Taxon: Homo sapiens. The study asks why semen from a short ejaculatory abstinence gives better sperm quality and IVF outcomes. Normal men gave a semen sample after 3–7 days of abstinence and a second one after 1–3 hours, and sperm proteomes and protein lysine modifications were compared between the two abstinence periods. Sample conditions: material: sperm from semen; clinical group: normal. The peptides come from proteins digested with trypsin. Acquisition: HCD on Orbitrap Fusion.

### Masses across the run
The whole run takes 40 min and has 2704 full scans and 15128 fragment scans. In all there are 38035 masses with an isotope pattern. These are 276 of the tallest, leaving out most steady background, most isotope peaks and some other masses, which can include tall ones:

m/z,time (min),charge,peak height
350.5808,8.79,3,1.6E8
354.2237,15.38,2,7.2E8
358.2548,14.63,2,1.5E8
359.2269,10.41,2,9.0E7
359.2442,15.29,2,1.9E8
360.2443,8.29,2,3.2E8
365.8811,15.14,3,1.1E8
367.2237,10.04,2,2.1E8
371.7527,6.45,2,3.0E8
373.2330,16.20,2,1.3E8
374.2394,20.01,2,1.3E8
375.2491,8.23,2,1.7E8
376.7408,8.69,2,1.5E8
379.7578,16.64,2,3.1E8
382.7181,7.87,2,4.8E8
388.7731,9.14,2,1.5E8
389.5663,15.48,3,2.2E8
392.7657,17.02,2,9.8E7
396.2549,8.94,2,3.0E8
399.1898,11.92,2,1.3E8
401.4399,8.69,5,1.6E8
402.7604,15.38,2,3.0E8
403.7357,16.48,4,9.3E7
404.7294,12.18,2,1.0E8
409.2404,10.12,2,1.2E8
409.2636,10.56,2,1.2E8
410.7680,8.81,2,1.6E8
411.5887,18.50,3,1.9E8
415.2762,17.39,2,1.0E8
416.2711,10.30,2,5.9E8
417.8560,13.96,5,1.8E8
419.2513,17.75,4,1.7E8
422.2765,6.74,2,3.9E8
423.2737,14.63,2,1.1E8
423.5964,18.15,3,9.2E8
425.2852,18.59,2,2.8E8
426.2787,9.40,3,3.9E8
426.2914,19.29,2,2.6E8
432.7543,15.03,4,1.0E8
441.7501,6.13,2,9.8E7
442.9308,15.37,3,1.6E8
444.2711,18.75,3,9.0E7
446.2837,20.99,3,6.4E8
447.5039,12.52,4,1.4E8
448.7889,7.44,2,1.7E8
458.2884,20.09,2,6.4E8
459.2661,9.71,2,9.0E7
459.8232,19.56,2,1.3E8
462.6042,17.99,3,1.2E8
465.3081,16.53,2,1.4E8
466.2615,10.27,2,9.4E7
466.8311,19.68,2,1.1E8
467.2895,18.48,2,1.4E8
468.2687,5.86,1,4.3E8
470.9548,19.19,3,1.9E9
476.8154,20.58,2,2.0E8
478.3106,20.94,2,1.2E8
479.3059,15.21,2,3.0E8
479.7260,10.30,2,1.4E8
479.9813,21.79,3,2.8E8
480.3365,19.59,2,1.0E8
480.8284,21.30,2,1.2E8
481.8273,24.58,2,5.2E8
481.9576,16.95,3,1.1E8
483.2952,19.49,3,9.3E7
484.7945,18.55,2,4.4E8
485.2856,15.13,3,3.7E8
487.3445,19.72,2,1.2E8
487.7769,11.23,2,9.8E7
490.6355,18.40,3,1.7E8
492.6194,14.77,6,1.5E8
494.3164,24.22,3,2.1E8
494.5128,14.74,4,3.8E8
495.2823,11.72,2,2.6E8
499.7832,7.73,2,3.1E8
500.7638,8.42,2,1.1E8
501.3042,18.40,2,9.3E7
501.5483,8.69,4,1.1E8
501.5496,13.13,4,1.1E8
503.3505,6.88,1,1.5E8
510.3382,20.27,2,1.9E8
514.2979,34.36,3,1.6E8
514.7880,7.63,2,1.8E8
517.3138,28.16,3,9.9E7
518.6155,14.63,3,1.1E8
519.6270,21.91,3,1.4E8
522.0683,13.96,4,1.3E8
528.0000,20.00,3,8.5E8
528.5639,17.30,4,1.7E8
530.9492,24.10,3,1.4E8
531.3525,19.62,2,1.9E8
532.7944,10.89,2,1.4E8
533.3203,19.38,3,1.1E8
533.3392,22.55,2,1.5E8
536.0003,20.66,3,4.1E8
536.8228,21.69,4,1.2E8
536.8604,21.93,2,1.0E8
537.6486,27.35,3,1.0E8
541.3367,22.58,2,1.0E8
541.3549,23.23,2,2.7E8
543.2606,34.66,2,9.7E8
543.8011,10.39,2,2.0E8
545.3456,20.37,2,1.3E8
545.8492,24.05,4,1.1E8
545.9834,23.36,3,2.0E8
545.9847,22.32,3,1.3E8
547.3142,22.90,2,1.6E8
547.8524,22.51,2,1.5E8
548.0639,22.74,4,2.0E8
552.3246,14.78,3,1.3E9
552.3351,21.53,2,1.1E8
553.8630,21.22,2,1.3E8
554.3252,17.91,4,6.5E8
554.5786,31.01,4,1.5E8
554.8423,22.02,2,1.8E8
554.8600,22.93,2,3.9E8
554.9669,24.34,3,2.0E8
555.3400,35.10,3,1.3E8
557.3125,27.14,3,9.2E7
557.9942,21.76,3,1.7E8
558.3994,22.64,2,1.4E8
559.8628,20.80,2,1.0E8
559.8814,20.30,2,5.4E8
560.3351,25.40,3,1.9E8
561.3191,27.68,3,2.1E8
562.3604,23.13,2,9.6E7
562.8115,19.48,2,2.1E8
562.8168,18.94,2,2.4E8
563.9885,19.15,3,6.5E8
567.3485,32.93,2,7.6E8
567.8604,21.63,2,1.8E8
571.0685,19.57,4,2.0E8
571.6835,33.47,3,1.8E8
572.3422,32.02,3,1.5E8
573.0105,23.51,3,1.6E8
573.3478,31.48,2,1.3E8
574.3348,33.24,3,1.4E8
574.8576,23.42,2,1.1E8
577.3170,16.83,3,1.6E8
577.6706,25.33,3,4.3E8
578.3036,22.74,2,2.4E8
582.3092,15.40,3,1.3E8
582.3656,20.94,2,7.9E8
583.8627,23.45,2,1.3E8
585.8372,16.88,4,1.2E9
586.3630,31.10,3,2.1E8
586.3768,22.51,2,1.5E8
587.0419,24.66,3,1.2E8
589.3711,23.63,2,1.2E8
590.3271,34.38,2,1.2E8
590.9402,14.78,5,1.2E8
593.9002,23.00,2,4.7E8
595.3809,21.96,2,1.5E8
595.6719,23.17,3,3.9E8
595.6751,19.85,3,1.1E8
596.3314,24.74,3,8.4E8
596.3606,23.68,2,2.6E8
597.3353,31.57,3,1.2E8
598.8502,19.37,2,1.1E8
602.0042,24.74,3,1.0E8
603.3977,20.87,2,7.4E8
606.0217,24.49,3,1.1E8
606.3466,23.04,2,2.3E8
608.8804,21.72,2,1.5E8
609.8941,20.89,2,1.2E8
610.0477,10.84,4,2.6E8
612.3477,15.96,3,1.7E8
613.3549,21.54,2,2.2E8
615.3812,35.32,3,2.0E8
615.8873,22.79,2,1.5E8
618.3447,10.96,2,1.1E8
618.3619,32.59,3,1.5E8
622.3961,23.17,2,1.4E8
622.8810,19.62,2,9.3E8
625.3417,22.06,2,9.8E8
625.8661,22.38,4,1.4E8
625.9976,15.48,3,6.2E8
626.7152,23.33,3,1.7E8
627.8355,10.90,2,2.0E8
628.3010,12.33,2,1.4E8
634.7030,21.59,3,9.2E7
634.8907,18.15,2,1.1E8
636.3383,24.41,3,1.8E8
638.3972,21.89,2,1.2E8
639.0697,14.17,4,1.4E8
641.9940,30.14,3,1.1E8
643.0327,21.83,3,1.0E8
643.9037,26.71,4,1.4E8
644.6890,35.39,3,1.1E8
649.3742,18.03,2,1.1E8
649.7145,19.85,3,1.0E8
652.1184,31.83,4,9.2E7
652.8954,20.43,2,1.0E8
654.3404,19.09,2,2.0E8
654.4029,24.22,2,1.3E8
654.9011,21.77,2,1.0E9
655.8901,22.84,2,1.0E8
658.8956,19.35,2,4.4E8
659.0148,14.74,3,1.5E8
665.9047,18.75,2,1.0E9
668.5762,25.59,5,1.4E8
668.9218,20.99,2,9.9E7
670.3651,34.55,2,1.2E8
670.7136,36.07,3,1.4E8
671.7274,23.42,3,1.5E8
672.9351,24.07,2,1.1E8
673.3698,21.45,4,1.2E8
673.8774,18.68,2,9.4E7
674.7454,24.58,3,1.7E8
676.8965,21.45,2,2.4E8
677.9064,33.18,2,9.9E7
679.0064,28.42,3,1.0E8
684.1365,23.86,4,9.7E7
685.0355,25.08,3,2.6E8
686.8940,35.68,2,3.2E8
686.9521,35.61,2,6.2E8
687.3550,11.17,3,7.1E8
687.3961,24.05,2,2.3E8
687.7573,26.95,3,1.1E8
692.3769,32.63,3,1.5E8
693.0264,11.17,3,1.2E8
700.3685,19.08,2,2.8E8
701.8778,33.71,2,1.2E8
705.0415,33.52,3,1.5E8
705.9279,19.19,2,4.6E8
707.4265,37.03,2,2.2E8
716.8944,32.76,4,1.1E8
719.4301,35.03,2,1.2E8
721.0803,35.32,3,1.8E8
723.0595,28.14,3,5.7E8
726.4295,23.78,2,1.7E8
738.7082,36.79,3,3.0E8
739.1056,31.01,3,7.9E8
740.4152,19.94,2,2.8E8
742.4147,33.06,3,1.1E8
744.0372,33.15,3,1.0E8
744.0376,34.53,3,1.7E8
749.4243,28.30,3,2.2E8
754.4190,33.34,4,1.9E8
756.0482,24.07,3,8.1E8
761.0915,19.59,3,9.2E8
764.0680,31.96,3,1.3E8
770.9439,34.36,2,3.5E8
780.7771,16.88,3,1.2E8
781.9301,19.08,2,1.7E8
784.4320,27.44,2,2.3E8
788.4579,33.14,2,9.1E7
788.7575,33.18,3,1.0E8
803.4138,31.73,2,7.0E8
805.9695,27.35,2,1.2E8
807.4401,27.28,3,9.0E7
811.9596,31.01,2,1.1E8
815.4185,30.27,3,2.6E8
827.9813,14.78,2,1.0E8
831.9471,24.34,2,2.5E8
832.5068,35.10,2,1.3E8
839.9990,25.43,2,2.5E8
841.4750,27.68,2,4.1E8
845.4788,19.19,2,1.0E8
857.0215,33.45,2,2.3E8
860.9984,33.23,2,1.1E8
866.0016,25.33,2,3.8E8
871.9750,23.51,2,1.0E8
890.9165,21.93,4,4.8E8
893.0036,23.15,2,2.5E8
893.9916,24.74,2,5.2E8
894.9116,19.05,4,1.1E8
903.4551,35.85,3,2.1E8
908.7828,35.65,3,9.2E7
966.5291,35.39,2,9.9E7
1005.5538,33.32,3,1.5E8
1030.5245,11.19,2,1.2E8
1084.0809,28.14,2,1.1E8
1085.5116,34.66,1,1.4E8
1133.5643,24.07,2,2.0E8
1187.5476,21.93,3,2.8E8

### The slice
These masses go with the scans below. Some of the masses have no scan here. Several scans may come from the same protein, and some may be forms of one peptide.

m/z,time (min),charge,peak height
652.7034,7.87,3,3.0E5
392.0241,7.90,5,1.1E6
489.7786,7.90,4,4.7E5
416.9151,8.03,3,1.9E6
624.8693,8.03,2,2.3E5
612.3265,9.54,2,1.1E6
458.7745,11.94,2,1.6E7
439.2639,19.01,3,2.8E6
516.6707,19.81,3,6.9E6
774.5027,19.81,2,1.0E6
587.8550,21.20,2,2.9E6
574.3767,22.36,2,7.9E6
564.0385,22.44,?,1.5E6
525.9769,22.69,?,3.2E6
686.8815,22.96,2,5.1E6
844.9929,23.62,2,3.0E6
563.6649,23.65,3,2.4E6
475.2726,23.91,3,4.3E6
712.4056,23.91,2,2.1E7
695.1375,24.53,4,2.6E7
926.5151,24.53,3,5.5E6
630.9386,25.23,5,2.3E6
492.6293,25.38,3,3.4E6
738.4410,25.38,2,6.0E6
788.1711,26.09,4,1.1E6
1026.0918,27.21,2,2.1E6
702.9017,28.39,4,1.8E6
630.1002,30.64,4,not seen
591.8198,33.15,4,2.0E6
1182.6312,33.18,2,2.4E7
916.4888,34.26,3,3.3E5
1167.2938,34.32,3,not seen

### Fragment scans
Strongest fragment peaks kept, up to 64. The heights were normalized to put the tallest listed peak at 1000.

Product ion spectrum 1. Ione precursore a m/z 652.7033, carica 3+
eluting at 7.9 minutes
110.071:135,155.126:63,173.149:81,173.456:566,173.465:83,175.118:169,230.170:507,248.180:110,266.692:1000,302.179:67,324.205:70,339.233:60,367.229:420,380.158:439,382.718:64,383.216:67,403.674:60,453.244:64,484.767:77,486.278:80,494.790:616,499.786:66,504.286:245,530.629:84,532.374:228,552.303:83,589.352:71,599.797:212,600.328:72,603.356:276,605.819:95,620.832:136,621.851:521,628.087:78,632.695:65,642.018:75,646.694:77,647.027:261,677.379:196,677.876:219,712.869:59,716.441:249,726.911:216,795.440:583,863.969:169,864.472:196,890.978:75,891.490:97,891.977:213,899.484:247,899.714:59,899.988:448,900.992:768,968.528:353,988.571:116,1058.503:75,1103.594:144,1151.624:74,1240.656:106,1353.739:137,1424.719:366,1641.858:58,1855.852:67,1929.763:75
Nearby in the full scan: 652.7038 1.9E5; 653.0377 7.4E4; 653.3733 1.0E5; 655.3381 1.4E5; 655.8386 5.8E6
Assignment: [TMT6plex]-HHVLHDQNVDK[TMT6plex]R
Assignment confidence: secure, 99%
From: 2-oxoglutarate dehydrogenase complex component E1 (OGDH, Q02218)
Fragment annotation:
110.071  imm H
175.118  y1+
230.170  cleaved tag
266.692  y2++
302.179  b3++
324.205  y3++
339.233  a1+
367.229  b1+
484.767  b6++
486.278  b2-H2O+
494.790  y6++
504.286  b2+
530.629  y11+++
532.374  y2+
552.303  y7++
603.356  b3+
605.819  b8++
620.832  y8++
646.694  parent-H2O+++
647.027  parent-NH3+++
677.379  y9++
677.876  y9++ isotope
712.869  b10++
716.441  b4+
726.911  y10++
795.440  y11++
891.490  b11++
968.528  b6+
988.571  y6+
1103.594  y7+
1240.656  y8+
1353.739  y9+
1424.719  b10+

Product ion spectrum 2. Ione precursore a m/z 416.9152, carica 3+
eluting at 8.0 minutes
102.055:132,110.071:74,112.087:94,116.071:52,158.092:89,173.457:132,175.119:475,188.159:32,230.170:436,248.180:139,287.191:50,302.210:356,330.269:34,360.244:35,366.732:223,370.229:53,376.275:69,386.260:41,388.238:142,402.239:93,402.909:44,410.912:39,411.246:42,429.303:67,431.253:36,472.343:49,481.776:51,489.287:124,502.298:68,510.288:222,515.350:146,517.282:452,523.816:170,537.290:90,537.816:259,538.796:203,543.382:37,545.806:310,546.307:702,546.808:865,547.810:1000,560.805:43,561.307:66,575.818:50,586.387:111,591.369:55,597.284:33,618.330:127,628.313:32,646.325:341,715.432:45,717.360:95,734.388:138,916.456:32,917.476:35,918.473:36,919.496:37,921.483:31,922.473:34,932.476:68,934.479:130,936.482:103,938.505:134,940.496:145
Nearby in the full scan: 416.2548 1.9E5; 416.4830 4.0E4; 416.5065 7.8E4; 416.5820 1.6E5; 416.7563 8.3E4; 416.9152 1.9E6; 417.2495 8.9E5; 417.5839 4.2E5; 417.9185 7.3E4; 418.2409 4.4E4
Assignment: [TMT6plex]-GTEEAK[TMT6plex]R
Assignment confidence: secure, 99%
From: Phosphoglycerate mutase 2 (PGAM2, P15259)
Fragment annotation:
102.055  imm E
112.087  imm R-NH3
158.092  y1-NH3+
175.119  y1+
230.170  cleaved tag
287.191  b1+
302.210  y3++
360.244  a2+
366.732  y4++
370.229  b2-H2O+
388.238  b2+
410.912  parent-H2O+++
411.246  parent-H2O+++ isotope
431.253  y5++
481.776  y6++
489.287  a3+
515.350  y2-NH3+
517.282  b3+
537.816  b6++
586.387  y3-NH3+
618.330  a4+
628.313  b4-H2O+
646.325  b4+
715.432  y4-NH3+
717.360  b5+

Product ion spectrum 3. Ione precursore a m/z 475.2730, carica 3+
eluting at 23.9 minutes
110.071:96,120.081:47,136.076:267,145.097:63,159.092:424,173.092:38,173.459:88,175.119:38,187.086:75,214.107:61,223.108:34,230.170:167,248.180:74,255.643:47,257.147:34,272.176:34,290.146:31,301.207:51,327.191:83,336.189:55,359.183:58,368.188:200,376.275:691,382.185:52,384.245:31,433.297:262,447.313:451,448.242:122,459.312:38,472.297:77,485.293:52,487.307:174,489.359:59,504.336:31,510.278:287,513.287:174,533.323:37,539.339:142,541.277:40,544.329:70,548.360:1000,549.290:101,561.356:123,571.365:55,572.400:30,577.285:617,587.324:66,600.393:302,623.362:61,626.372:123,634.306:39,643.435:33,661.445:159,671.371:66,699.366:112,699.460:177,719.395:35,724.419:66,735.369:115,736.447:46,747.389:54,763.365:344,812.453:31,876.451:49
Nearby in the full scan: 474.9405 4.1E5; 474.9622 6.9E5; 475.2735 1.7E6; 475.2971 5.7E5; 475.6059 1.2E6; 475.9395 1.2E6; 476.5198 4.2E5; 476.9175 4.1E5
Assignment: [TMT6plex]-AM[Oxidation]EWITAK[TMT6plex]
Assignment confidence: secure, 99%
From: ATP-dependent 6-phosphofructokinase, platelet type (PFKP, Q01813)
Fragment annotation:
145.097  int. TA-CO
159.092  imm W
173.092  int. TA
230.170  cleaved tag
301.207  b1+
376.275  y1+
384.245  b2-CH4SO+
447.313  y2+
448.242  b2+
513.287  b3-CH4SO+
548.360  y3+
549.290  a3+
577.285  b3+
643.435  y4-H2O+
661.445  y4+
699.366  b4-CH4SO+
735.369  a4+
763.365  b4+
812.453  b5-CH4SO+
876.451  b5+

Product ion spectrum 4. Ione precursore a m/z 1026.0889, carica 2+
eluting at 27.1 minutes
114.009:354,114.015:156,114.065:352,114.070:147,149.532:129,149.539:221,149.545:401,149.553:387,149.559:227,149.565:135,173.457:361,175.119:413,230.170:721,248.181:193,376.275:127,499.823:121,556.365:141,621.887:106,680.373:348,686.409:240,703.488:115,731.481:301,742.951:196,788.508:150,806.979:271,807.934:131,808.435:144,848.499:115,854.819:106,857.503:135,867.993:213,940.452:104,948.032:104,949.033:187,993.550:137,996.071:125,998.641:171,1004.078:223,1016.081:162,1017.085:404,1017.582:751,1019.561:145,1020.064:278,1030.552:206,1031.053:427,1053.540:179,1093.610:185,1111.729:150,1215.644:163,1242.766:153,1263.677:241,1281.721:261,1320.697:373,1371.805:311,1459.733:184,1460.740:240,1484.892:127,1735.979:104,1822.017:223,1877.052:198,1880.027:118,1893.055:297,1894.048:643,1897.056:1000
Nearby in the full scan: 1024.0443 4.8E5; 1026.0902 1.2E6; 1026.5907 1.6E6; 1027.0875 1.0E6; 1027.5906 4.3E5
Assignment: [TMT6plex]-SGK[TMT6plex]GPILMELQTYR
Assignment confidence: secure, 99%
From: Pyruvate dehydrogenase E1 component subunit alpha, somatic form, mitochondrial (PDHA1, P08559) (or a close relative)
Fragment annotation:
175.119  y1+
230.170  cleaved tag
556.365  b7++
621.887  b8++
680.373  y5+
686.409  b9++
703.488  a3+
731.481  b3+
742.951  b10++
788.508  b4+
806.979  b11++
848.499  b12-H2O++
857.503  b12++
867.993  y13++
940.452  y7+
998.641  b6+
1017.085  parent-H2O++
1017.582  parent-NH3++
1053.540  y8+
1111.729  b7+
1242.766  b8+
1263.677  y10+
1320.697  y11+
1371.805  b9+
1484.892  b10+
1877.052  b13+

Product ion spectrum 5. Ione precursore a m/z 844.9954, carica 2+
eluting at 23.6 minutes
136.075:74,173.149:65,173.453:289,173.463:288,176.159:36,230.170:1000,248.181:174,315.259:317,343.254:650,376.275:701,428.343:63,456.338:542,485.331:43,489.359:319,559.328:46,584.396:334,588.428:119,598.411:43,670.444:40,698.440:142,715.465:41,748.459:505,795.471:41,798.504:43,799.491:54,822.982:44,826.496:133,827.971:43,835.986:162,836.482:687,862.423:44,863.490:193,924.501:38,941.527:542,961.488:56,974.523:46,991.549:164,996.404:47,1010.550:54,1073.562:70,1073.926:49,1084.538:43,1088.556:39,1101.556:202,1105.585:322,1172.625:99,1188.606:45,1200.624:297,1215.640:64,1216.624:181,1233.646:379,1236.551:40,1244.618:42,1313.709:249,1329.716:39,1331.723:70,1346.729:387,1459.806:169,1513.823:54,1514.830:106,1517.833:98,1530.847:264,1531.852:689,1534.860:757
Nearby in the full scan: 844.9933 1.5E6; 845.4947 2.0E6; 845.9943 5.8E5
Assignment: [TMT6plex]-LIQNQDC[Carbamidomethyl]VLK[TMT6plex]
Assignment confidence: secure, 99%
From: Coiled-coil domain-containing protein 136 (CCDC136, Q96JN2)
Fragment annotation:
230.170  cleaved tag
315.259  a1+
343.254  b1+
376.275  y1+
428.343  a2+
456.338  b2+
489.359  y2+
584.396  b3+
588.428  y3+
670.444  a4+
698.440  b4+
748.459  y4+
798.504  a5+
826.496  b5+
835.986  parent-H2O++
836.482  parent-NH3++
863.490  y5+
924.501  b6-NH3+
941.527  b6+
974.523  y6-NH3+
991.549  y6+
1073.562  a7+
1084.538  b7-NH3+
1088.556  y7-NH3+
1101.556  b7+
1105.585  y7+
1172.625  a8+
1200.624  b8+
1215.640  y8-H2O+
1216.624  y8-NH3+
1233.646  y8+
1313.709  b9+
1346.729  y9+

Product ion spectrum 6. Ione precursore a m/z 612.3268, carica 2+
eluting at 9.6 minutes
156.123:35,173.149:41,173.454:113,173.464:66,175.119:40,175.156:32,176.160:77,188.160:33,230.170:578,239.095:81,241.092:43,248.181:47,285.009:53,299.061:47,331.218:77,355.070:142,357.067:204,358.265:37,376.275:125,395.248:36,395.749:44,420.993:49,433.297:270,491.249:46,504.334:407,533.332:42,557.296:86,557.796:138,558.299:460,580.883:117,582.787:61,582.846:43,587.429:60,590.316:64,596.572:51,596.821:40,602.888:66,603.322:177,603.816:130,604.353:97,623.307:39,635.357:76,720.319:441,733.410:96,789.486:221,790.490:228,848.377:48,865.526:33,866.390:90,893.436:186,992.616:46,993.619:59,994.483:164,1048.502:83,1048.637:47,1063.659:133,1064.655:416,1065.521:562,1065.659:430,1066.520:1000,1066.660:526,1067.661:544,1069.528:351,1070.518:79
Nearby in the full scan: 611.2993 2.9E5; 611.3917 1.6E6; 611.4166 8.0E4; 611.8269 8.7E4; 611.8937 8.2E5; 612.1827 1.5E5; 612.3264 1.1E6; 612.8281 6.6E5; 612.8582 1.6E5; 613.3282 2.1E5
Assignment: [TMT6plex]-TC[Carbamidomethyl]GGDQK[TMT6plex]
Assignment confidence: probable, 85%
From: Isoform 3 of Phosphorylase b kinase regulatory subunit beta (PHKB, Q93100-3) (or a close relative)
Fragment annotation:
230.170  cleaved tag
331.218  b1+
358.265  y1-H2O+
376.275  y1+
491.249  b2+
504.334  y2+
603.322  parent-H2O++
603.816  parent-NH3++
720.319  b5+
733.410  y5+
848.377  b6+
893.436  y6+

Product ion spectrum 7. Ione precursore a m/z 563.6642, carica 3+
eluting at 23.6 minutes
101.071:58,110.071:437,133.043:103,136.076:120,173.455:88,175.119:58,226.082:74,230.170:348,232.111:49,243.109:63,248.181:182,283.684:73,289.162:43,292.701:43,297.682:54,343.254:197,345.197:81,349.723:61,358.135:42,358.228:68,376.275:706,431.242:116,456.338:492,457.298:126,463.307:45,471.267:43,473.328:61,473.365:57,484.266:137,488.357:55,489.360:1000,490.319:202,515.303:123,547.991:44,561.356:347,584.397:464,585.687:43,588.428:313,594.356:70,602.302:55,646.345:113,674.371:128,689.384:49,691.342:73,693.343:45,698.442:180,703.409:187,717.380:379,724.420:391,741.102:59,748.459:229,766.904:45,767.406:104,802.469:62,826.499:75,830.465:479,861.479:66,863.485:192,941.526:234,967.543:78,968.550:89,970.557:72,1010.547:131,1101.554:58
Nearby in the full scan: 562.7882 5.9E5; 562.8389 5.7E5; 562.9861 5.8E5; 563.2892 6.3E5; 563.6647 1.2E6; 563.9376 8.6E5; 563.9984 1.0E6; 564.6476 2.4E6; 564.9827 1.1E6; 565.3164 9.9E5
The same neutral mass as scan 5, at another charge and at about the same time. Recurring here: scan 5's b5+, b6+, b7+, y1+, y2+, y3+, y4+ and y5+.
Assignment: [TMT6plex]-LIQNQDC[Carbamidomethyl]VLK[TMT6plex]
Assignment confidence: secure, 99%
From: Coiled-coil domain-containing protein 136 (CCDC136, Q96JN2)
Fragment annotation:
101.071  imm Q
133.043  imm C(cam)
230.170  cleaved tag
243.109  int. QN
343.254  b1+
358.135  int. NQD
376.275  y1+
456.338  b2+
489.360  y2+
584.397  b3+
588.428  y3+
698.442  b4+
748.459  y4+
826.499  b5+
863.485  y5+
941.526  b6+
1101.554  b7+

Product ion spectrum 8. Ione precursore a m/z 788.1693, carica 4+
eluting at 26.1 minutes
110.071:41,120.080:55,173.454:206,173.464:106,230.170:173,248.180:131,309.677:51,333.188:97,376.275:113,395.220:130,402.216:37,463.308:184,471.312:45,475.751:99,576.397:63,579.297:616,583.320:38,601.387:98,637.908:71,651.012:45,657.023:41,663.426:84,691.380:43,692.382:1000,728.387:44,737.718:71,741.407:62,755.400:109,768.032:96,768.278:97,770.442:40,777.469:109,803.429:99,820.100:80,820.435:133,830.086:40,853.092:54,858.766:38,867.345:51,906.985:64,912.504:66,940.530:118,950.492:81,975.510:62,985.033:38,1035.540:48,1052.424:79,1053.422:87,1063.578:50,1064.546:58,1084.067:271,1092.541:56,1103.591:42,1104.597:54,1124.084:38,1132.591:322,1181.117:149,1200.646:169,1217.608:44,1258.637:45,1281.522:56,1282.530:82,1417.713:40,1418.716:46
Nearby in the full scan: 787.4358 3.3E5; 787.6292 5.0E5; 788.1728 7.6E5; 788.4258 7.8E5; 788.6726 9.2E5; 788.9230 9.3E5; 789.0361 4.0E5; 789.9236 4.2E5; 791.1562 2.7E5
Assignment: [TMT6plex]-SFDIPPPPMDEK[TMT6plex]HPYYNSISK[TMT6plex]
Assignment confidence: secure, 99%
From: Phosphoglycerate mutase 2 (PGAM2, P15259)
Fragment annotation:
110.071  imm H
120.080  imm F
230.170  cleaved tag
376.275  y1+
463.308  y2+
576.397  y3+
579.297  b3+
663.426  y4+
692.382  b4+
755.400  y15+++
777.469  y5+
820.100  y17+++
820.435  y17+++ isotope
858.766  b18+++
906.985  b12++
912.504  y11++
940.530  y6+
975.510  b13++
1035.540  y13++
1084.067  y14++
1103.591  y7+
1104.597  y7+ isotope
1124.084  y15-NH3++
1132.591  y15++
1181.117  y16++
1200.646  y8+

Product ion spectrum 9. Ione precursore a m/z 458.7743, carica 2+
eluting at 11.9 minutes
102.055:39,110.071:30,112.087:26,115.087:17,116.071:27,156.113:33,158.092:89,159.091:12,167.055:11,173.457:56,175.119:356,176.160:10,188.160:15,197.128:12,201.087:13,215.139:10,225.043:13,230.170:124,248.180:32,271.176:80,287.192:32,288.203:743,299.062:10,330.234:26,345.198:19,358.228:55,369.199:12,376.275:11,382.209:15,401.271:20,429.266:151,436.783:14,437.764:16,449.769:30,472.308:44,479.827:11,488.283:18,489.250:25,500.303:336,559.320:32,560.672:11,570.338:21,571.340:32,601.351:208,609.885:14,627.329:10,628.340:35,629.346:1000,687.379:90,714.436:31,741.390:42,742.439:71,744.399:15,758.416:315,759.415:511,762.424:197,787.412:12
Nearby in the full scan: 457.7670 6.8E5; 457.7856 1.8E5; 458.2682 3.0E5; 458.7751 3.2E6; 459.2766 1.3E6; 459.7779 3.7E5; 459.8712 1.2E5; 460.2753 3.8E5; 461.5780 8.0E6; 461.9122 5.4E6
Assignment: [TMT6plex]-GAAAEIR
Assignment confidence: secure, 98%
From: Isoform C15orf38-AP3S2 of Arpin (ARPIN, Q7Z6K5-2) (or a close relative)
Fragment annotation:
102.055  imm E
112.087  imm R-NH3
158.092  y1-NH3+
175.119  y1+
201.087  int. AE
230.170  cleaved tag
271.176  y2-NH3+
287.192  b1+
288.203  y2+
330.234  a2+
358.228  b2+
401.271  a3+
429.266  b3+
449.769  parent-H2O++
472.308  a4+
488.283  y4+
500.303  b4+
559.320  y5+
601.351  a5+
629.346  b5+

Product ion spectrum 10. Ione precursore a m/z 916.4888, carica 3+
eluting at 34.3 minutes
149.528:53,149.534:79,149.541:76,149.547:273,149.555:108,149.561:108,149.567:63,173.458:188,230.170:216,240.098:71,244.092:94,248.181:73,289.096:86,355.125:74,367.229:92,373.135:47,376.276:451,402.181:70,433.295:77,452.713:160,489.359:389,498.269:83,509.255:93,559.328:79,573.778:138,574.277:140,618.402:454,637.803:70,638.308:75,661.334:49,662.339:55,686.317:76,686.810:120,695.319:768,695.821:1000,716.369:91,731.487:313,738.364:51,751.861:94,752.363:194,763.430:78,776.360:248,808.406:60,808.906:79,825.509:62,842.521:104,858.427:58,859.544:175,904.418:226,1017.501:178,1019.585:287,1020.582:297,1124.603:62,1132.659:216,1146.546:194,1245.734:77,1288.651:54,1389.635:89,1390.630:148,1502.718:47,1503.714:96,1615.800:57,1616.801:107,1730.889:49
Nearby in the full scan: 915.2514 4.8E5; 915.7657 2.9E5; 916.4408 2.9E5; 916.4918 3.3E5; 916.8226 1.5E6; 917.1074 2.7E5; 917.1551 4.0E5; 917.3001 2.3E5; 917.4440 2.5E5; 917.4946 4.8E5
Assignment: [TMT6plex]-HMYDQLEQDLLLC[Carbamidomethyl]QLELK[TMT6plex]
Assignment confidence: secure, 99%
From: Coiled-coil domain-containing protein 136 (CCDC136, Q96JN2)
Fragment annotation:
230.170  cleaved tag
244.092  int. DQ
289.096  int. C[Carbamidomethyl]Q
355.125  int. EQD-H2O
367.229  b1+
373.135  int. EQD
376.276  y1+
402.181  int. LC[Carbamidomethyl]Q
452.713  b5++
489.359  y2+
498.269  b2+
509.255  b6++
573.778  b7++
574.277  b7++ isotope
618.402  y3+
637.803  b8++
638.308  b8++ isotope
661.334  b3+
686.317  b9-H2O++
686.810  b9-NH3++
695.319  b9++
695.821  b9++ isotope
731.487  y4+
751.861  b10++
776.360  b4+
808.406  b11++
808.906  b11++ isotope
842.521  y5-NH3+
859.544  y5+
904.418  b5+
1017.501  b6+
1132.659  y7+
1146.546  b7+
1245.734  y8+
1389.635  b9+
1390.630  b9+ isotope
1502.718  b10+
1615.800  b11+
1616.801  b11+ isotope

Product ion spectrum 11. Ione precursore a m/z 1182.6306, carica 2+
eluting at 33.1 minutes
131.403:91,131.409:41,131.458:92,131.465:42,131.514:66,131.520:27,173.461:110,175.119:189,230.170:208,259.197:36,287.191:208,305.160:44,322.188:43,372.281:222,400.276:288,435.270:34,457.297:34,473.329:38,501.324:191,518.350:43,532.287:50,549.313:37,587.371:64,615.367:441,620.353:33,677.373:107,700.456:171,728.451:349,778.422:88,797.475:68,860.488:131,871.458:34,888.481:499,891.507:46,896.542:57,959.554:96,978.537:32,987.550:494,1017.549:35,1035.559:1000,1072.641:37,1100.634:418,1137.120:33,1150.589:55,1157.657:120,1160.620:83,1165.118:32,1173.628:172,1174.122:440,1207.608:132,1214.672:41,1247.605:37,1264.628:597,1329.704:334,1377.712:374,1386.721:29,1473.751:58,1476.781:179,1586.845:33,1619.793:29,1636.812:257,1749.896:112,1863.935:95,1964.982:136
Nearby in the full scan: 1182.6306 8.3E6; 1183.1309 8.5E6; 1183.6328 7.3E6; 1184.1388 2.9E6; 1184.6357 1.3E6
Assignment: [TMT6plex]-GITNLC[Carbamidomethyl]VIGGDGSLTGANLFR
Assignment confidence: uncertain, 50%
Alternatives: [TMT6plex]-GITNLC[Carbamidomethyl]VIGGDGSLTGANIFR - uncertain, 50%
From: ATP-dependent 6-phosphofructokinase, platelet type (PFKP, Q01813) (or a close relative)
Fragment annotation, taking the likeliest candidate:
175.119  y1+
230.170  cleaved tag
259.197  a1+
287.191  b1+
305.160  y2-NH3+
322.188  y2+
372.281  a2+
400.276  b2+
435.270  y3+
473.329  a3+
501.324  b3+
532.287  y4-NH3+
549.313  y4+
587.371  a4+
615.367  b4+
620.353  y5+
677.373  y6+
700.456  a5+
728.451  b5+
778.422  y7+
860.488  a6+
871.458  b6-NH3+
888.481  b6+
891.507  y8+
959.554  a7+
978.537  y9+
987.550  b7+
1017.549  y10-H2O+
1035.559  y10+
1072.641  a8+
1100.634  b8+
1150.589  y11+
1157.657  b9+
1173.628  parent-H2O++
1174.122  parent-NH3++
1207.608  y12+
1214.672  b10+
1247.605  y13-NH3+
1264.628  y13+
1329.704  b11+
1377.712  y14+
1386.721  b12+
1473.751  b13+
1476.781  y15+
1586.845  b14+
1619.793  y16-NH3+
1636.812  y16+
1749.896  y17+
1863.935  y18+
1964.982  y19+

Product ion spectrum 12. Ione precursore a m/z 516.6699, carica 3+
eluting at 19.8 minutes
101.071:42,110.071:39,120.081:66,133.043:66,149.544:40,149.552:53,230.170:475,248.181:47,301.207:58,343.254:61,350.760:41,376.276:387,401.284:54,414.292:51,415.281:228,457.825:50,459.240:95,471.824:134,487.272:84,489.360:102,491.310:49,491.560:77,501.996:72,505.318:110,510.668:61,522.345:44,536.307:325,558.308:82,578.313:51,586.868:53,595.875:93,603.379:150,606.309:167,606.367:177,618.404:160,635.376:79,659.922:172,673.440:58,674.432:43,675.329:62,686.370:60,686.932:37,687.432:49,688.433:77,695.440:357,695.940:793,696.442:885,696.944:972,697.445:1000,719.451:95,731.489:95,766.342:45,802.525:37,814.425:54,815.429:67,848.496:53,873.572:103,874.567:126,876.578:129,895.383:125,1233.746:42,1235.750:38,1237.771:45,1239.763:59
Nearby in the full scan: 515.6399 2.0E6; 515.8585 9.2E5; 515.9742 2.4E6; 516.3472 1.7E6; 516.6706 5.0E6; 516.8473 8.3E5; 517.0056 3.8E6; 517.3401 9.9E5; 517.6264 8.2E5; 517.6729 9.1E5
Assignment: [TMT6plex]-LK[TMT6plex]EITEK[TMT6plex]
Assignment confidence: probable, 90%
From: Coiled-coil domain-containing protein 39 (CCDC39, Q9UFE4) (or a close relative)
Fragment annotation:
230.170  cleaved tag
343.254  b1+
350.760  b2++
376.276  y1+
415.281  b3++
471.824  b4++
505.318  y2+
510.668  parent-H2O+++
522.345  b5++
586.868  b6++
603.379  y6++
606.367  y3+
719.451  y4+
848.496  y5+

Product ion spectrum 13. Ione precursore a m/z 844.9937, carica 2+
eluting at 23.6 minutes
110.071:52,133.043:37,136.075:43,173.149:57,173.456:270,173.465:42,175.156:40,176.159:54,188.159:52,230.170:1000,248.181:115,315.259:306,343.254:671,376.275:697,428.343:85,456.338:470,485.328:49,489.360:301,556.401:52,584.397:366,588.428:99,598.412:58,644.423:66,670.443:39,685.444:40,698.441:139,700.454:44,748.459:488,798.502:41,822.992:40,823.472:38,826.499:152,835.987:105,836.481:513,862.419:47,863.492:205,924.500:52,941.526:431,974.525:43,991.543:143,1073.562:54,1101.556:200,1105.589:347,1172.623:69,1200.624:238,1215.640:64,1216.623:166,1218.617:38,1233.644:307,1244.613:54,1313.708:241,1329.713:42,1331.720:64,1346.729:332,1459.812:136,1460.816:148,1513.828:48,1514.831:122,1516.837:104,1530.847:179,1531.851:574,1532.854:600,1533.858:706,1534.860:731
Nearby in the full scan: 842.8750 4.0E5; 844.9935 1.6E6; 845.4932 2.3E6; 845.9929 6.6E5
Same neutral mass as scan 7, in a different charge state and at about the same time. Shared peaks include that scan's b5+, b6+, b7+, y1+, y2+, y3+, y4+ and y5+.
Assignment: [TMT6plex]-LIQNQDC[Carbamidomethyl]VLK[TMT6plex]
Assignment confidence: secure, 99%
From: Coiled-coil domain-containing protein 136 (CCDC136, Q96JN2)
Fragment annotation:
133.043  imm C(cam)
230.170  cleaved tag
315.259  a1+
343.254  b1+
376.275  y1+
428.343  a2+
456.338  b2+
489.360  y2+
556.401  a3+
584.397  b3+
588.428  y3+
670.443  a4+
698.441  b4+
748.459  y4+
798.502  a5+
826.499  b5+
835.987  parent-H2O++
836.481  parent-NH3++
863.492  y5+
924.500  b6-NH3+
941.526  b6+
974.525  y6-NH3+
991.543  y6+
1073.562  a7+
1101.556  b7+
1105.589  y7+
1172.623  a8+
1200.624  b8+
1215.640  y8-H2O+
1216.623  y8-NH3+
1233.644  y8+
1313.708  b9+
1329.713  y9-NH3+
1346.729  y9+

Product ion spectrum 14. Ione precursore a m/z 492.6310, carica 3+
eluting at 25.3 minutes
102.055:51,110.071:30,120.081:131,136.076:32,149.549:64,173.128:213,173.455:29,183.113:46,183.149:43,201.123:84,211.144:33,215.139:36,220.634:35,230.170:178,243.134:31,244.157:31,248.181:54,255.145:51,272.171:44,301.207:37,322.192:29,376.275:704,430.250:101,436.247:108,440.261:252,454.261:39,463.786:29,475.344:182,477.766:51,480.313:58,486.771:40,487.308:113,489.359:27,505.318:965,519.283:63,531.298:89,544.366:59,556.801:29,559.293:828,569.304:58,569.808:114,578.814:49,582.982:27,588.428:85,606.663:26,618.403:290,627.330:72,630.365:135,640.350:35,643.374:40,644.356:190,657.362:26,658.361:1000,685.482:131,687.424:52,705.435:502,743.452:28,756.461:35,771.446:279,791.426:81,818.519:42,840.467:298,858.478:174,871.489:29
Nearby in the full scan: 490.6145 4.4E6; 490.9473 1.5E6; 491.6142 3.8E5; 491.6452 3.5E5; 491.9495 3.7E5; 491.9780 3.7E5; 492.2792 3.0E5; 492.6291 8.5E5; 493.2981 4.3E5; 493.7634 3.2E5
Assignment: [TMT6plex]-AEEVLSLEK[TMT6plex]
Assignment confidence: secure, 99%
From: Coiled-coil domain-containing protein 39 (CCDC39, Q9UFE4)
Fragment annotation:
102.055  imm E
173.128  int. LS-CO
183.113  int. LS-H2O
201.123  int. LS
215.139  int. LE-CO
230.170  cleaved tag
243.134  int. LE
244.157  y2-H2O++
301.207  b1+
376.275  y1+
430.250  b2+
487.308  y2-H2O+
505.318  y2+
531.298  a3+
559.293  b3+
618.403  y3+
630.365  a4+
640.350  b4-H2O+
658.361  b4+
687.424  y4-H2O+
705.435  y4+
743.452  a5+
771.446  b5+
818.519  y5+
840.467  b6-H2O+
858.478  b6+

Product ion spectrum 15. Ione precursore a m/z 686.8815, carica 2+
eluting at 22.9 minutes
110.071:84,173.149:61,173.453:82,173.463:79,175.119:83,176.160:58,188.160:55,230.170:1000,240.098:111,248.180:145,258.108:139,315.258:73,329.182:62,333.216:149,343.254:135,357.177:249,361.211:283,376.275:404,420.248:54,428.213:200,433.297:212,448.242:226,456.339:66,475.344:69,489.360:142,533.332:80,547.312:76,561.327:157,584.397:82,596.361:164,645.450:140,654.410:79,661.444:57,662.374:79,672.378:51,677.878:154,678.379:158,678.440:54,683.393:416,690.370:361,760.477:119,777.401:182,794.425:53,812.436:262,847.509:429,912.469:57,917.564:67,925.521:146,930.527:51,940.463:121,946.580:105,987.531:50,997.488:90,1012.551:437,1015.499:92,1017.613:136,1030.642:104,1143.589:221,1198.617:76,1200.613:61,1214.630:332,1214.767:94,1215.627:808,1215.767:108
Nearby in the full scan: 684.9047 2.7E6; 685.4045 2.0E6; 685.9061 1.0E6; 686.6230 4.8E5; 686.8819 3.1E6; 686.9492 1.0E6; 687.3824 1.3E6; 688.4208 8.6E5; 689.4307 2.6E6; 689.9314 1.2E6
Assignment: [TMT6plex]-MSLESYGK[TMT6plex]
Assignment confidence: secure, 99%
From: Coiled-coil domain-containing protein 136 (CCDC136, Q96JN2)
Fragment annotation:
230.170  cleaved tag
333.216  a1+
361.211  b1+
376.275  y1+
420.248  a2+
433.297  y2+
448.242  b2+
533.332  a3+
561.327  b3+
596.361  y3+
662.374  a4+
677.878  parent-H2O++
678.379  parent-H2O++ isotope
683.393  y4+
690.370  b4+
777.401  b5+
794.425  y5-H2O+
812.436  y5+
912.469  a6+
925.521  y6+
940.463  b6+
997.488  b7+
1012.551  y7+
Probably mixed in: [TMT6plex]-ILQQSVVK[TMT6plex], 2+, precursor 686.95. Ions: b2+ 456.339, y2+ 475.344, b3+ 584.397, y4+ 661.444, y6+ 917.564, y7+ 1030.642

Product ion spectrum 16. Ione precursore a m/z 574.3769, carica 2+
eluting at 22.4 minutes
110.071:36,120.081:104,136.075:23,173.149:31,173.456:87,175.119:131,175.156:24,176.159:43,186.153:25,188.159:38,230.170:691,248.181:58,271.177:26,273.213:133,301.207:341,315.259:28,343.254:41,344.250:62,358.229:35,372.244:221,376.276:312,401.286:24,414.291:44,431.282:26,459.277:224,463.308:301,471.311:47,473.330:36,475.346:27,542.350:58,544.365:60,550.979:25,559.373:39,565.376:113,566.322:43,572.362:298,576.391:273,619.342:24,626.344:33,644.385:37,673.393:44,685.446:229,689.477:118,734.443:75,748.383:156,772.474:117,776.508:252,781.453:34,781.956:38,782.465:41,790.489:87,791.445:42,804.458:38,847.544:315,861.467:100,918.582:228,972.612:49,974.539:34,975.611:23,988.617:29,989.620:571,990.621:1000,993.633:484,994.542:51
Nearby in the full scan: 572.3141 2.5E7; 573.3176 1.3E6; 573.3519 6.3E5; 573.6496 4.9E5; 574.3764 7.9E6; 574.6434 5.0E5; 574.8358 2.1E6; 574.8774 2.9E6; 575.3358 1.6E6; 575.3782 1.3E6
Assignment: [TMT6plex]-AASLLSK[TMT6plex]
Assignment confidence: probable, 90%
From: Isoform 3 of Phosphorylase b kinase regulatory subunit beta (PHKB, Q93100-3)
Fragment annotation:
230.170  cleaved tag
273.213  a1+
301.207  b1+
344.250  a2+
372.244  b2+
376.276  y1+
431.282  a3+
459.277  b3+
463.308  y2+
544.365  a4+
565.376  parent-H2O++
572.362  b4+
576.391  y3+
685.446  b5+
689.477  y4+
772.474  b6+
776.508  y5+
847.544  y6+
Probably mixed in: [TMT6plex]-ALGAMVK[TMT6plex], 2+, precursor 574.37. Ions: b2+ 414.291, b3+ 471.311, y2+ 475.346, b4+ 542.350, b5+ 673.393, y5+ 734.443

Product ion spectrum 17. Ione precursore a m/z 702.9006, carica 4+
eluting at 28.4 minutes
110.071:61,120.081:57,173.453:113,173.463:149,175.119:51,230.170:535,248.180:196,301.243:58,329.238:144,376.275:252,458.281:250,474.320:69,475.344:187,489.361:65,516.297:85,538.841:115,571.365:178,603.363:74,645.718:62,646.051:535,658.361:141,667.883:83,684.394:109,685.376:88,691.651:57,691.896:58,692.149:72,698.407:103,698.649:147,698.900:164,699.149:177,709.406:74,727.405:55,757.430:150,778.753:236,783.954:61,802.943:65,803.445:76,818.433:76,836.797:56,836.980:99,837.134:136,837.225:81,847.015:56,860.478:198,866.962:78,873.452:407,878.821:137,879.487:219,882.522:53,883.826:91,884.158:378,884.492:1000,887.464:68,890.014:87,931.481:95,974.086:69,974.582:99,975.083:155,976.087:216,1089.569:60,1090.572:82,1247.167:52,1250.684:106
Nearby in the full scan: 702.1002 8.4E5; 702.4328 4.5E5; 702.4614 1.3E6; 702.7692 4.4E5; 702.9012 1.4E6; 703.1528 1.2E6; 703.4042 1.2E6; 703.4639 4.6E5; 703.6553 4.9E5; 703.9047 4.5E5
Assignment: [TMT6plex]-ATNLEDMLK[TMT6plex]EEEK[TMT6plex]DVK[TMT6plex]
Assignment confidence: secure, 99%
From: Coiled-coil domain-containing protein 39 (CCDC39, Q9UFE4)
Fragment annotation:
230.170  cleaved tag
376.275  y1+
474.320  y4++
475.344  y2+
516.297  b3+
538.841  y5++
603.363  y6++
646.051  y10+++
667.883  y7++
684.394  y11+++
698.649  parent-NH3++++
698.900  parent-NH3++++ isotope
699.149  parent-NH3++++ 2nd isotope
727.405  y12+++
778.753  b14+++
836.797  y15+++
837.134  y15+++ isotope
866.962  b11++
873.452  b6+
931.481  b12++

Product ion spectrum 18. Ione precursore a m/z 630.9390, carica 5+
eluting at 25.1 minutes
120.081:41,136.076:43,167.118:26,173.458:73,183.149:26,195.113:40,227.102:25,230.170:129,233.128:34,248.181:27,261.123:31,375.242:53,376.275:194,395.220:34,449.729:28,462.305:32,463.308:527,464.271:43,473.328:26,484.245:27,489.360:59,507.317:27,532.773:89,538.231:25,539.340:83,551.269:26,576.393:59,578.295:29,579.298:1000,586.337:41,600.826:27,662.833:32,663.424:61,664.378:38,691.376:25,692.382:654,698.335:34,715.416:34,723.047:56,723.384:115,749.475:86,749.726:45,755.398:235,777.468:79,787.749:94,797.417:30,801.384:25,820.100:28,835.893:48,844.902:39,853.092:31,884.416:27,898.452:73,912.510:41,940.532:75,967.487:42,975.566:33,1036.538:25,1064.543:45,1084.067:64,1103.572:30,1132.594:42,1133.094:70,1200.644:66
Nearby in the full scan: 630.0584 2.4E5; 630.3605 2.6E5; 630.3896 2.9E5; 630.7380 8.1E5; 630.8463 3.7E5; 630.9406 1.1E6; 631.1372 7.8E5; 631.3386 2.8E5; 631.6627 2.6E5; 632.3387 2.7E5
Assignment: [TMT6plex]-SFDIPPPPMDEK[TMT6plex]HPYYNSISK[TMT6plex] at M+1
Assignment confidence: secure, 99%
From: Phosphoglycerate mutase 2 (PGAM2, P15259)
Fragment annotation:
120.081  imm F
136.076  imm Y
167.118  int. PP-CO
195.113  int. PP
230.170  cleaved tag
233.128  int. PY-CO
261.123  int. PY
376.275  y1+
463.308  y2+
464.271  b2+
538.231  int. PYYN
576.393  y3+
579.298  b3+
600.826  y8++
663.424  y4+
692.382  b4+
723.047  y14+++
723.384  y14+++ isotope
755.398  y15+++
777.468  y5+
787.749  y16+++
820.100  y17+++
912.510  y11++
940.532  y6+
967.487  int. PMDEK[TMT6plex]H
1084.067  y14++
1132.594  y15++
1133.094  y15++ isotope
1200.644  y8+

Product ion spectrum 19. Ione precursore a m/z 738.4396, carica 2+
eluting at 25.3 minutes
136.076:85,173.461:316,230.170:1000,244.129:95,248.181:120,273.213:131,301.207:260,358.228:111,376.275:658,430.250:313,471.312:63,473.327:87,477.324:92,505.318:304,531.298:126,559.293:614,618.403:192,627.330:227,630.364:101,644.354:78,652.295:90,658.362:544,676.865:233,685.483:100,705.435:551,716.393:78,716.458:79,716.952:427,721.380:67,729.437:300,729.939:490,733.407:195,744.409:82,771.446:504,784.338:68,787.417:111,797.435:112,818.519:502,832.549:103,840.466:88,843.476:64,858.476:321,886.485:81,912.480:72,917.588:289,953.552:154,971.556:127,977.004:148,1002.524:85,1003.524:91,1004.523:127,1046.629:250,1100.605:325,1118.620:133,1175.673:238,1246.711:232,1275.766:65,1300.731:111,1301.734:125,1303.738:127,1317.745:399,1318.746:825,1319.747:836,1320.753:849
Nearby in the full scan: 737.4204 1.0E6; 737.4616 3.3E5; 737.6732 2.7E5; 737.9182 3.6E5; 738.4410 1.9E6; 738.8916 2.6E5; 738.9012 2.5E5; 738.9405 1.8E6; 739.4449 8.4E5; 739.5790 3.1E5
The same neutral mass as scan 14, at another charge and at about the same time. Recurring here: that scan's b4+, b5+, b6+, y1+, y2+, y3+, y4+ and y5+.
Assignment: [TMT6plex]-AEEVLSLEK[TMT6plex]
Assignment confidence: secure, 99%
From: Coiled-coil domain-containing protein 39 (CCDC39, Q9UFE4)
Fragment annotation:
230.170  cleaved tag
273.213  a1+
301.207  b1+
376.275  y1+
430.250  b2+
505.318  y2+
531.298  a3+
559.293  b3+
618.403  y3+
630.364  a4+
658.362  b4+
705.435  y4+
729.437  parent-H2O++
729.939  parent-H2O++ isotope
771.446  b5+
818.519  y5+
840.466  b6-H2O+
858.476  b6+
917.588  y6+
953.552  b7-H2O+
971.556  b7+
1046.629  y7+
1100.605  b8+
1175.673  y8+

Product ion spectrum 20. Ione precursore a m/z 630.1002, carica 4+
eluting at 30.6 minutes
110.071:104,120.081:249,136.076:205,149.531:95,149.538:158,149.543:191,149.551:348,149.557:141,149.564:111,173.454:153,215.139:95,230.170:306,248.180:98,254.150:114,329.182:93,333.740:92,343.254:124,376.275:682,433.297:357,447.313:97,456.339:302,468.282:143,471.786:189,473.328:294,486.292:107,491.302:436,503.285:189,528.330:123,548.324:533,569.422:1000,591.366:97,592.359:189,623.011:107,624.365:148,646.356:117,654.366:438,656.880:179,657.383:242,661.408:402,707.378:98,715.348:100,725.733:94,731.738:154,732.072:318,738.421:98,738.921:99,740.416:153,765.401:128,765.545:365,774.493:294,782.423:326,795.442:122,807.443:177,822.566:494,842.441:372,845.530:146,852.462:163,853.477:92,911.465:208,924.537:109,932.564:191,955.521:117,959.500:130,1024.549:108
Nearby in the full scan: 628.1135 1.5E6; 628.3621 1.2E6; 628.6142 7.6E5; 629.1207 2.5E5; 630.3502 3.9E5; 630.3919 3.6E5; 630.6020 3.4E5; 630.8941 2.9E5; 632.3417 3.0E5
Assignment: [TMT6plex]-LILPVGPAGGNQM[Oxidation]LEQYDK[TMT6plex]
Assignment confidence: secure, 99%
From: Protein-L-isoaspartate(D-aspartate) O-methyltransferase (PCMT1, P22061)
Fragment annotation:
136.076  imm Y
230.170  cleaved tag
254.150  int. PVG
343.254  b1+
376.275  y1+
456.339  b2+
491.302  y2+
569.422  b3+
654.366  y3+
765.401  y4-NH3+
765.545  b5+
782.423  y4+
822.566  b6+
911.465  y5+
1024.549  y6+

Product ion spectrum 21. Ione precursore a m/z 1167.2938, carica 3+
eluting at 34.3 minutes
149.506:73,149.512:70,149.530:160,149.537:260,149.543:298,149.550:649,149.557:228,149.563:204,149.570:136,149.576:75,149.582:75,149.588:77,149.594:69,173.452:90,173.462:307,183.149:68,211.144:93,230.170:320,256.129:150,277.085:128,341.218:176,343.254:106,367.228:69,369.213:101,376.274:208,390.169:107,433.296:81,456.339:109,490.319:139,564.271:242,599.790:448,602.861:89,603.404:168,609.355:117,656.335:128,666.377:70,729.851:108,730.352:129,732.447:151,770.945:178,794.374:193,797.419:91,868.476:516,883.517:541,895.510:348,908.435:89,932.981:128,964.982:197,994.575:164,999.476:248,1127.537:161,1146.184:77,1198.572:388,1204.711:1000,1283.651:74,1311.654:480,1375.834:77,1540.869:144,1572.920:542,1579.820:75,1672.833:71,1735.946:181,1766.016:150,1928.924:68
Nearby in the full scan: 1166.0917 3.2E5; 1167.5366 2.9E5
Assignment: [TMT6plex]-HLEGMSDQAIM[Oxidation]ELNLPTGIPIVYELNK[TMT6plex]
Assignment confidence: secure, 99%
From: Phosphoglycerate mutase 2 (PGAM2, P15259)
Fragment annotation:
183.149  int. LP-CO
211.144  int. LP
230.170  cleaved tag
256.129  int. PTG
277.085  int. M[Oxidation]E
341.218  int. LNL
367.228  b1+
369.213  int. LPTG
376.274  y1+
390.169  int. IM[Oxidation]E
490.319  y2+
564.271  b8++
599.790  b9++
602.861  y8++
603.404  y3+
609.355  b3+
656.335  b10++
666.377  b4+
729.851  b11++
730.352  b11++ isotope
732.447  y4+
794.374  b12++
797.419  b5+
895.510  y5+
994.575  y6+
999.476  b7+
1127.537  b8+
1198.572  b9+
1204.711  y8+
1311.654  b10+
1572.920  y12+

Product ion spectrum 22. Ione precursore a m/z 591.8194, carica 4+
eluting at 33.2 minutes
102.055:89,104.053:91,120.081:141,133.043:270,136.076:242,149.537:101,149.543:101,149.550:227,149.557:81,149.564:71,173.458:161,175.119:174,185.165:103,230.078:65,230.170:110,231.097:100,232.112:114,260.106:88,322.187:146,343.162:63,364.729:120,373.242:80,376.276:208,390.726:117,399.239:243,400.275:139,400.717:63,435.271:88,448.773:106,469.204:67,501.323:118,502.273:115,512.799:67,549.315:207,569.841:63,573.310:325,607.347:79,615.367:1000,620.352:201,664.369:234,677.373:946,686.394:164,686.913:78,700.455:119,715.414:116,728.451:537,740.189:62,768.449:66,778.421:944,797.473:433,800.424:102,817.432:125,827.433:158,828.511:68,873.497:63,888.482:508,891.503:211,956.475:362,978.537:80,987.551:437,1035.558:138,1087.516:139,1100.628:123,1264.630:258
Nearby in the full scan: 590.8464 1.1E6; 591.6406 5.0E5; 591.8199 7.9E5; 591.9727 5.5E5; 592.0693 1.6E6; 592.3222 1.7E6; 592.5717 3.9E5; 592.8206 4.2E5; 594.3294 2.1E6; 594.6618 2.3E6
Assignment: [TMT6plex]-GITNLC[Carbamidomethyl]VIGGDGSLTGANLFR
Assignment confidence: uncertain, 50%
Alternatives: [TMT6plex]-GITNLC[Carbamidomethyl]VIGGDGSLTGANIFR - uncertain, 50%
From: ATP-dependent 6-phosphofructokinase, platelet type (PFKP, Q01813) (or a close relative)
Fragment annotation, taking the likeliest candidate:
120.081  imm F
133.043  imm C(cam)
175.119  y1+
230.078  int. GGD
230.170  cleaved tag
232.112  int. C[Carbamidomethyl]V-CO
260.106  int. C[Carbamidomethyl]V
322.187  y2+
343.162  int. IGGD
400.275  b2+
435.271  y3+
501.323  b3+
549.315  y4+
615.367  b4+
620.352  y5+
677.373  y6+
700.455  a5+
728.451  b5+
778.421  y7+
873.497  y8-H2O+
888.482  b6+
891.503  y8+
978.537  y9+
987.551  b7+
1035.558  y10+
1100.628  b8+
1264.630  y13+

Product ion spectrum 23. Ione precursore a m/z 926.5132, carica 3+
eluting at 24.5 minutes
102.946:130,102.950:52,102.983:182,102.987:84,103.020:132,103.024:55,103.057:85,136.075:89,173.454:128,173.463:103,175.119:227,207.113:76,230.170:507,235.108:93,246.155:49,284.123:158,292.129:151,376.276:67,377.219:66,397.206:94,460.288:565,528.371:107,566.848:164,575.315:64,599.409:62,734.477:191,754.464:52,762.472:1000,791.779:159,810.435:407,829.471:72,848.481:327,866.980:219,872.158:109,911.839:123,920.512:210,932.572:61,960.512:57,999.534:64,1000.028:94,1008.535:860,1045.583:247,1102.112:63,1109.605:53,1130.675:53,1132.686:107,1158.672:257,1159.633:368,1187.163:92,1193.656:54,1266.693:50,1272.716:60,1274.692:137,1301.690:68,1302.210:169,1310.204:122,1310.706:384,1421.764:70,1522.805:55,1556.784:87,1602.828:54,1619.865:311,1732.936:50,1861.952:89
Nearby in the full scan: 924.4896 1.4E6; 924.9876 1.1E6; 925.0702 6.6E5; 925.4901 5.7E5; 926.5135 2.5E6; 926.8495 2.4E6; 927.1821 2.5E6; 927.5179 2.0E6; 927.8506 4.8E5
Assignment: YAGLK[TMT6plex]PGELPTC[Carbamidomethyl]ESLK[TMT6plex]DTIAR
Assignment confidence: secure, 99%
From: Phosphoglycerate mutase 2 (PGAM2, P15259)
Fragment annotation:
136.075  imm Y
175.119  y1+
207.113  a2+
230.170  cleaved tag
235.108  b2+
246.155  y2+
284.123  int. PGE
292.129  b3+
397.206  int. PGEL
460.288  y4+
528.371  int. GLK[TMT6plex]
566.848  y8++
575.315  y5+
599.409  int. AGLK[TMT6plex]
734.477  a5+
762.472  b5+
810.435  y12++
829.471  y18+++
848.481  y19+++
866.980  y13++
872.158  y20+++
920.512  parent-H2O+++
932.572  y6+
999.534  y16-H2O++
1000.028  y16-NH3++
1008.535  y16++
1045.583  b8+
1102.112  b16++
1130.675  a9+
1132.686  y8+
1158.672  b9+
1159.633  b17++
1187.163  y17++
1266.693  b19++
1302.210  b20++
1421.764  y10+
1522.805  y11+
1602.828  y12-NH3+
1619.865  y12+
1732.936  y13+

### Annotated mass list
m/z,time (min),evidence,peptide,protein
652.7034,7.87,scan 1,[TMT6plex]-HHVLHDQNVDK[TMT6plex]R,OGDH
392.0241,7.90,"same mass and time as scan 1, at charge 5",[TMT6plex]-HHVLHDQNVDK[TMT6plex]R,OGDH
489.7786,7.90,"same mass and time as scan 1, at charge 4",[TMT6plex]-HHVLHDQNVDK[TMT6plex]R,OGDH
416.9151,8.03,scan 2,[TMT6plex]-GTEEAK[TMT6plex]R,PGAM2
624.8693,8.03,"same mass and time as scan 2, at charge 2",[TMT6plex]-GTEEAK[TMT6plex]R,PGAM2
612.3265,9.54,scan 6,[TMT6plex]-TC[Carbamidomethyl]GGDQK[TMT6plex],PHKB (or a close relative)
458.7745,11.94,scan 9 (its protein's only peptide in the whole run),[TMT6plex]-GAAAEIR,ARPIN (or a close relative) (rests on one peptide)
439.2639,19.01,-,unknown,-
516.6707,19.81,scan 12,[TMT6plex]-LK[TMT6plex]EITEK[TMT6plex],CCDC39 (or a close relative)
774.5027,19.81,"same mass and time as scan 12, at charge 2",[TMT6plex]-LK[TMT6plex]EITEK[TMT6plex],CCDC39 (or a close relative)
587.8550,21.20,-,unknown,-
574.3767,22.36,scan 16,[TMT6plex]-AASLLSK[TMT6plex],PHKB
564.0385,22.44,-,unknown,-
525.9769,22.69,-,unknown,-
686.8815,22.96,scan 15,[TMT6plex]-MSLESYGK[TMT6plex],CCDC136
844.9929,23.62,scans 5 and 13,[TMT6plex]-LIQNQDC[Carbamidomethyl]VLK[TMT6plex],CCDC136
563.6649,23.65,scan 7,[TMT6plex]-LIQNQDC[Carbamidomethyl]VLK[TMT6plex],CCDC136
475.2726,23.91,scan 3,[TMT6plex]-AM[Oxidation]EWITAK[TMT6plex],PFKP
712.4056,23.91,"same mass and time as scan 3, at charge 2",[TMT6plex]-AM[Oxidation]EWITAK[TMT6plex],PFKP
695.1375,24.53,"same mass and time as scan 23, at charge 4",YAGLK[TMT6plex]PGELPTC[Carbamidomethyl]ESLK[TMT6plex]DTIAR,PGAM2
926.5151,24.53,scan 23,YAGLK[TMT6plex]PGELPTC[Carbamidomethyl]ESLK[TMT6plex]DTIAR,PGAM2
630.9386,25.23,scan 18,[TMT6plex]-SFDIPPPPMDEK[TMT6plex]HPYYNSISK[TMT6plex] at M+1,PGAM2
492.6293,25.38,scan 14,[TMT6plex]-AEEVLSLEK[TMT6plex],CCDC39
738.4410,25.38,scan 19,[TMT6plex]-AEEVLSLEK[TMT6plex],CCDC39
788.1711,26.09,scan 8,[TMT6plex]-SFDIPPPPMDEK[TMT6plex]HPYYNSISK[TMT6plex],PGAM2
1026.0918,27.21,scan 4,[TMT6plex]-SGK[TMT6plex]GPILMELQTYR,PDHA1 (or a close relative)
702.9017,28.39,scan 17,[TMT6plex]-ATNLEDMLK[TMT6plex]EEEK[TMT6plex]DVK[TMT6plex],CCDC39
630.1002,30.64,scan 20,[TMT6plex]-LILPVGPAGGNQM[Oxidation]LEQYDK[TMT6plex],PCMT1
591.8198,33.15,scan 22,[TMT6plex]-GITNLC[Carbamidomethyl]VIGGDGSLTGANLFR (I or L uncertain),PFKP (or a close relative)
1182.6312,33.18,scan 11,[TMT6plex]-GITNLC[Carbamidomethyl]VIGGDGSLTGANLFR (I or L uncertain),PFKP (or a close relative)
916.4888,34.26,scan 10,[TMT6plex]-HMYDQLEQDLLLC[Carbamidomethyl]QLELK[TMT6plex],CCDC136
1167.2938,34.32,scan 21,[TMT6plex]-HLEGMSDQAIM[Oxidation]ELNLPTGIPIVYELNK[TMT6plex],PGAM2

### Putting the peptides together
- Scans 2, 8, 18, 21 and 23: 4 peptides of Phosphoglycerate mutase 2 (PGAM2, P15259). These scans cover residues 34-40, 118-138, 142-162 and 196-222 of its 253 residues.
- Scans 3, 11 and 22: 2 peptides of ATP-dependent 6-phosphofructokinase, platelet type (PFKP, Q01813). These scans cover residues 118-138 and 693-700 of its 784 residues. 1 of the peptides could also come from a close relative.
- Scans 5, 7, 10, 13 and 15: 3 peptides of Coiled-coil domain-containing protein 136 (CCDC136, Q96JN2). These scans cover residues 500-517, 628-637 and 739-746 of its 1154 residues.
- Scans 6 and 16: 2 peptides of Isoform 3 of Phosphorylase b kinase regulatory subunit beta (PHKB, Q93100-3). These scans cover residues 75-81 and 785-791 of its 1093 residues. 1 of the peptides could also come from a close relative.
- Scans 12, 14, 17 and 19: 3 peptides of Coiled-coil domain-containing protein 39 (CCDC39, Q9UFE4). These scans cover residues 360-366, 374-389 and 579-587 of its 941 residues. 1 of the peptides could also come from a close relative.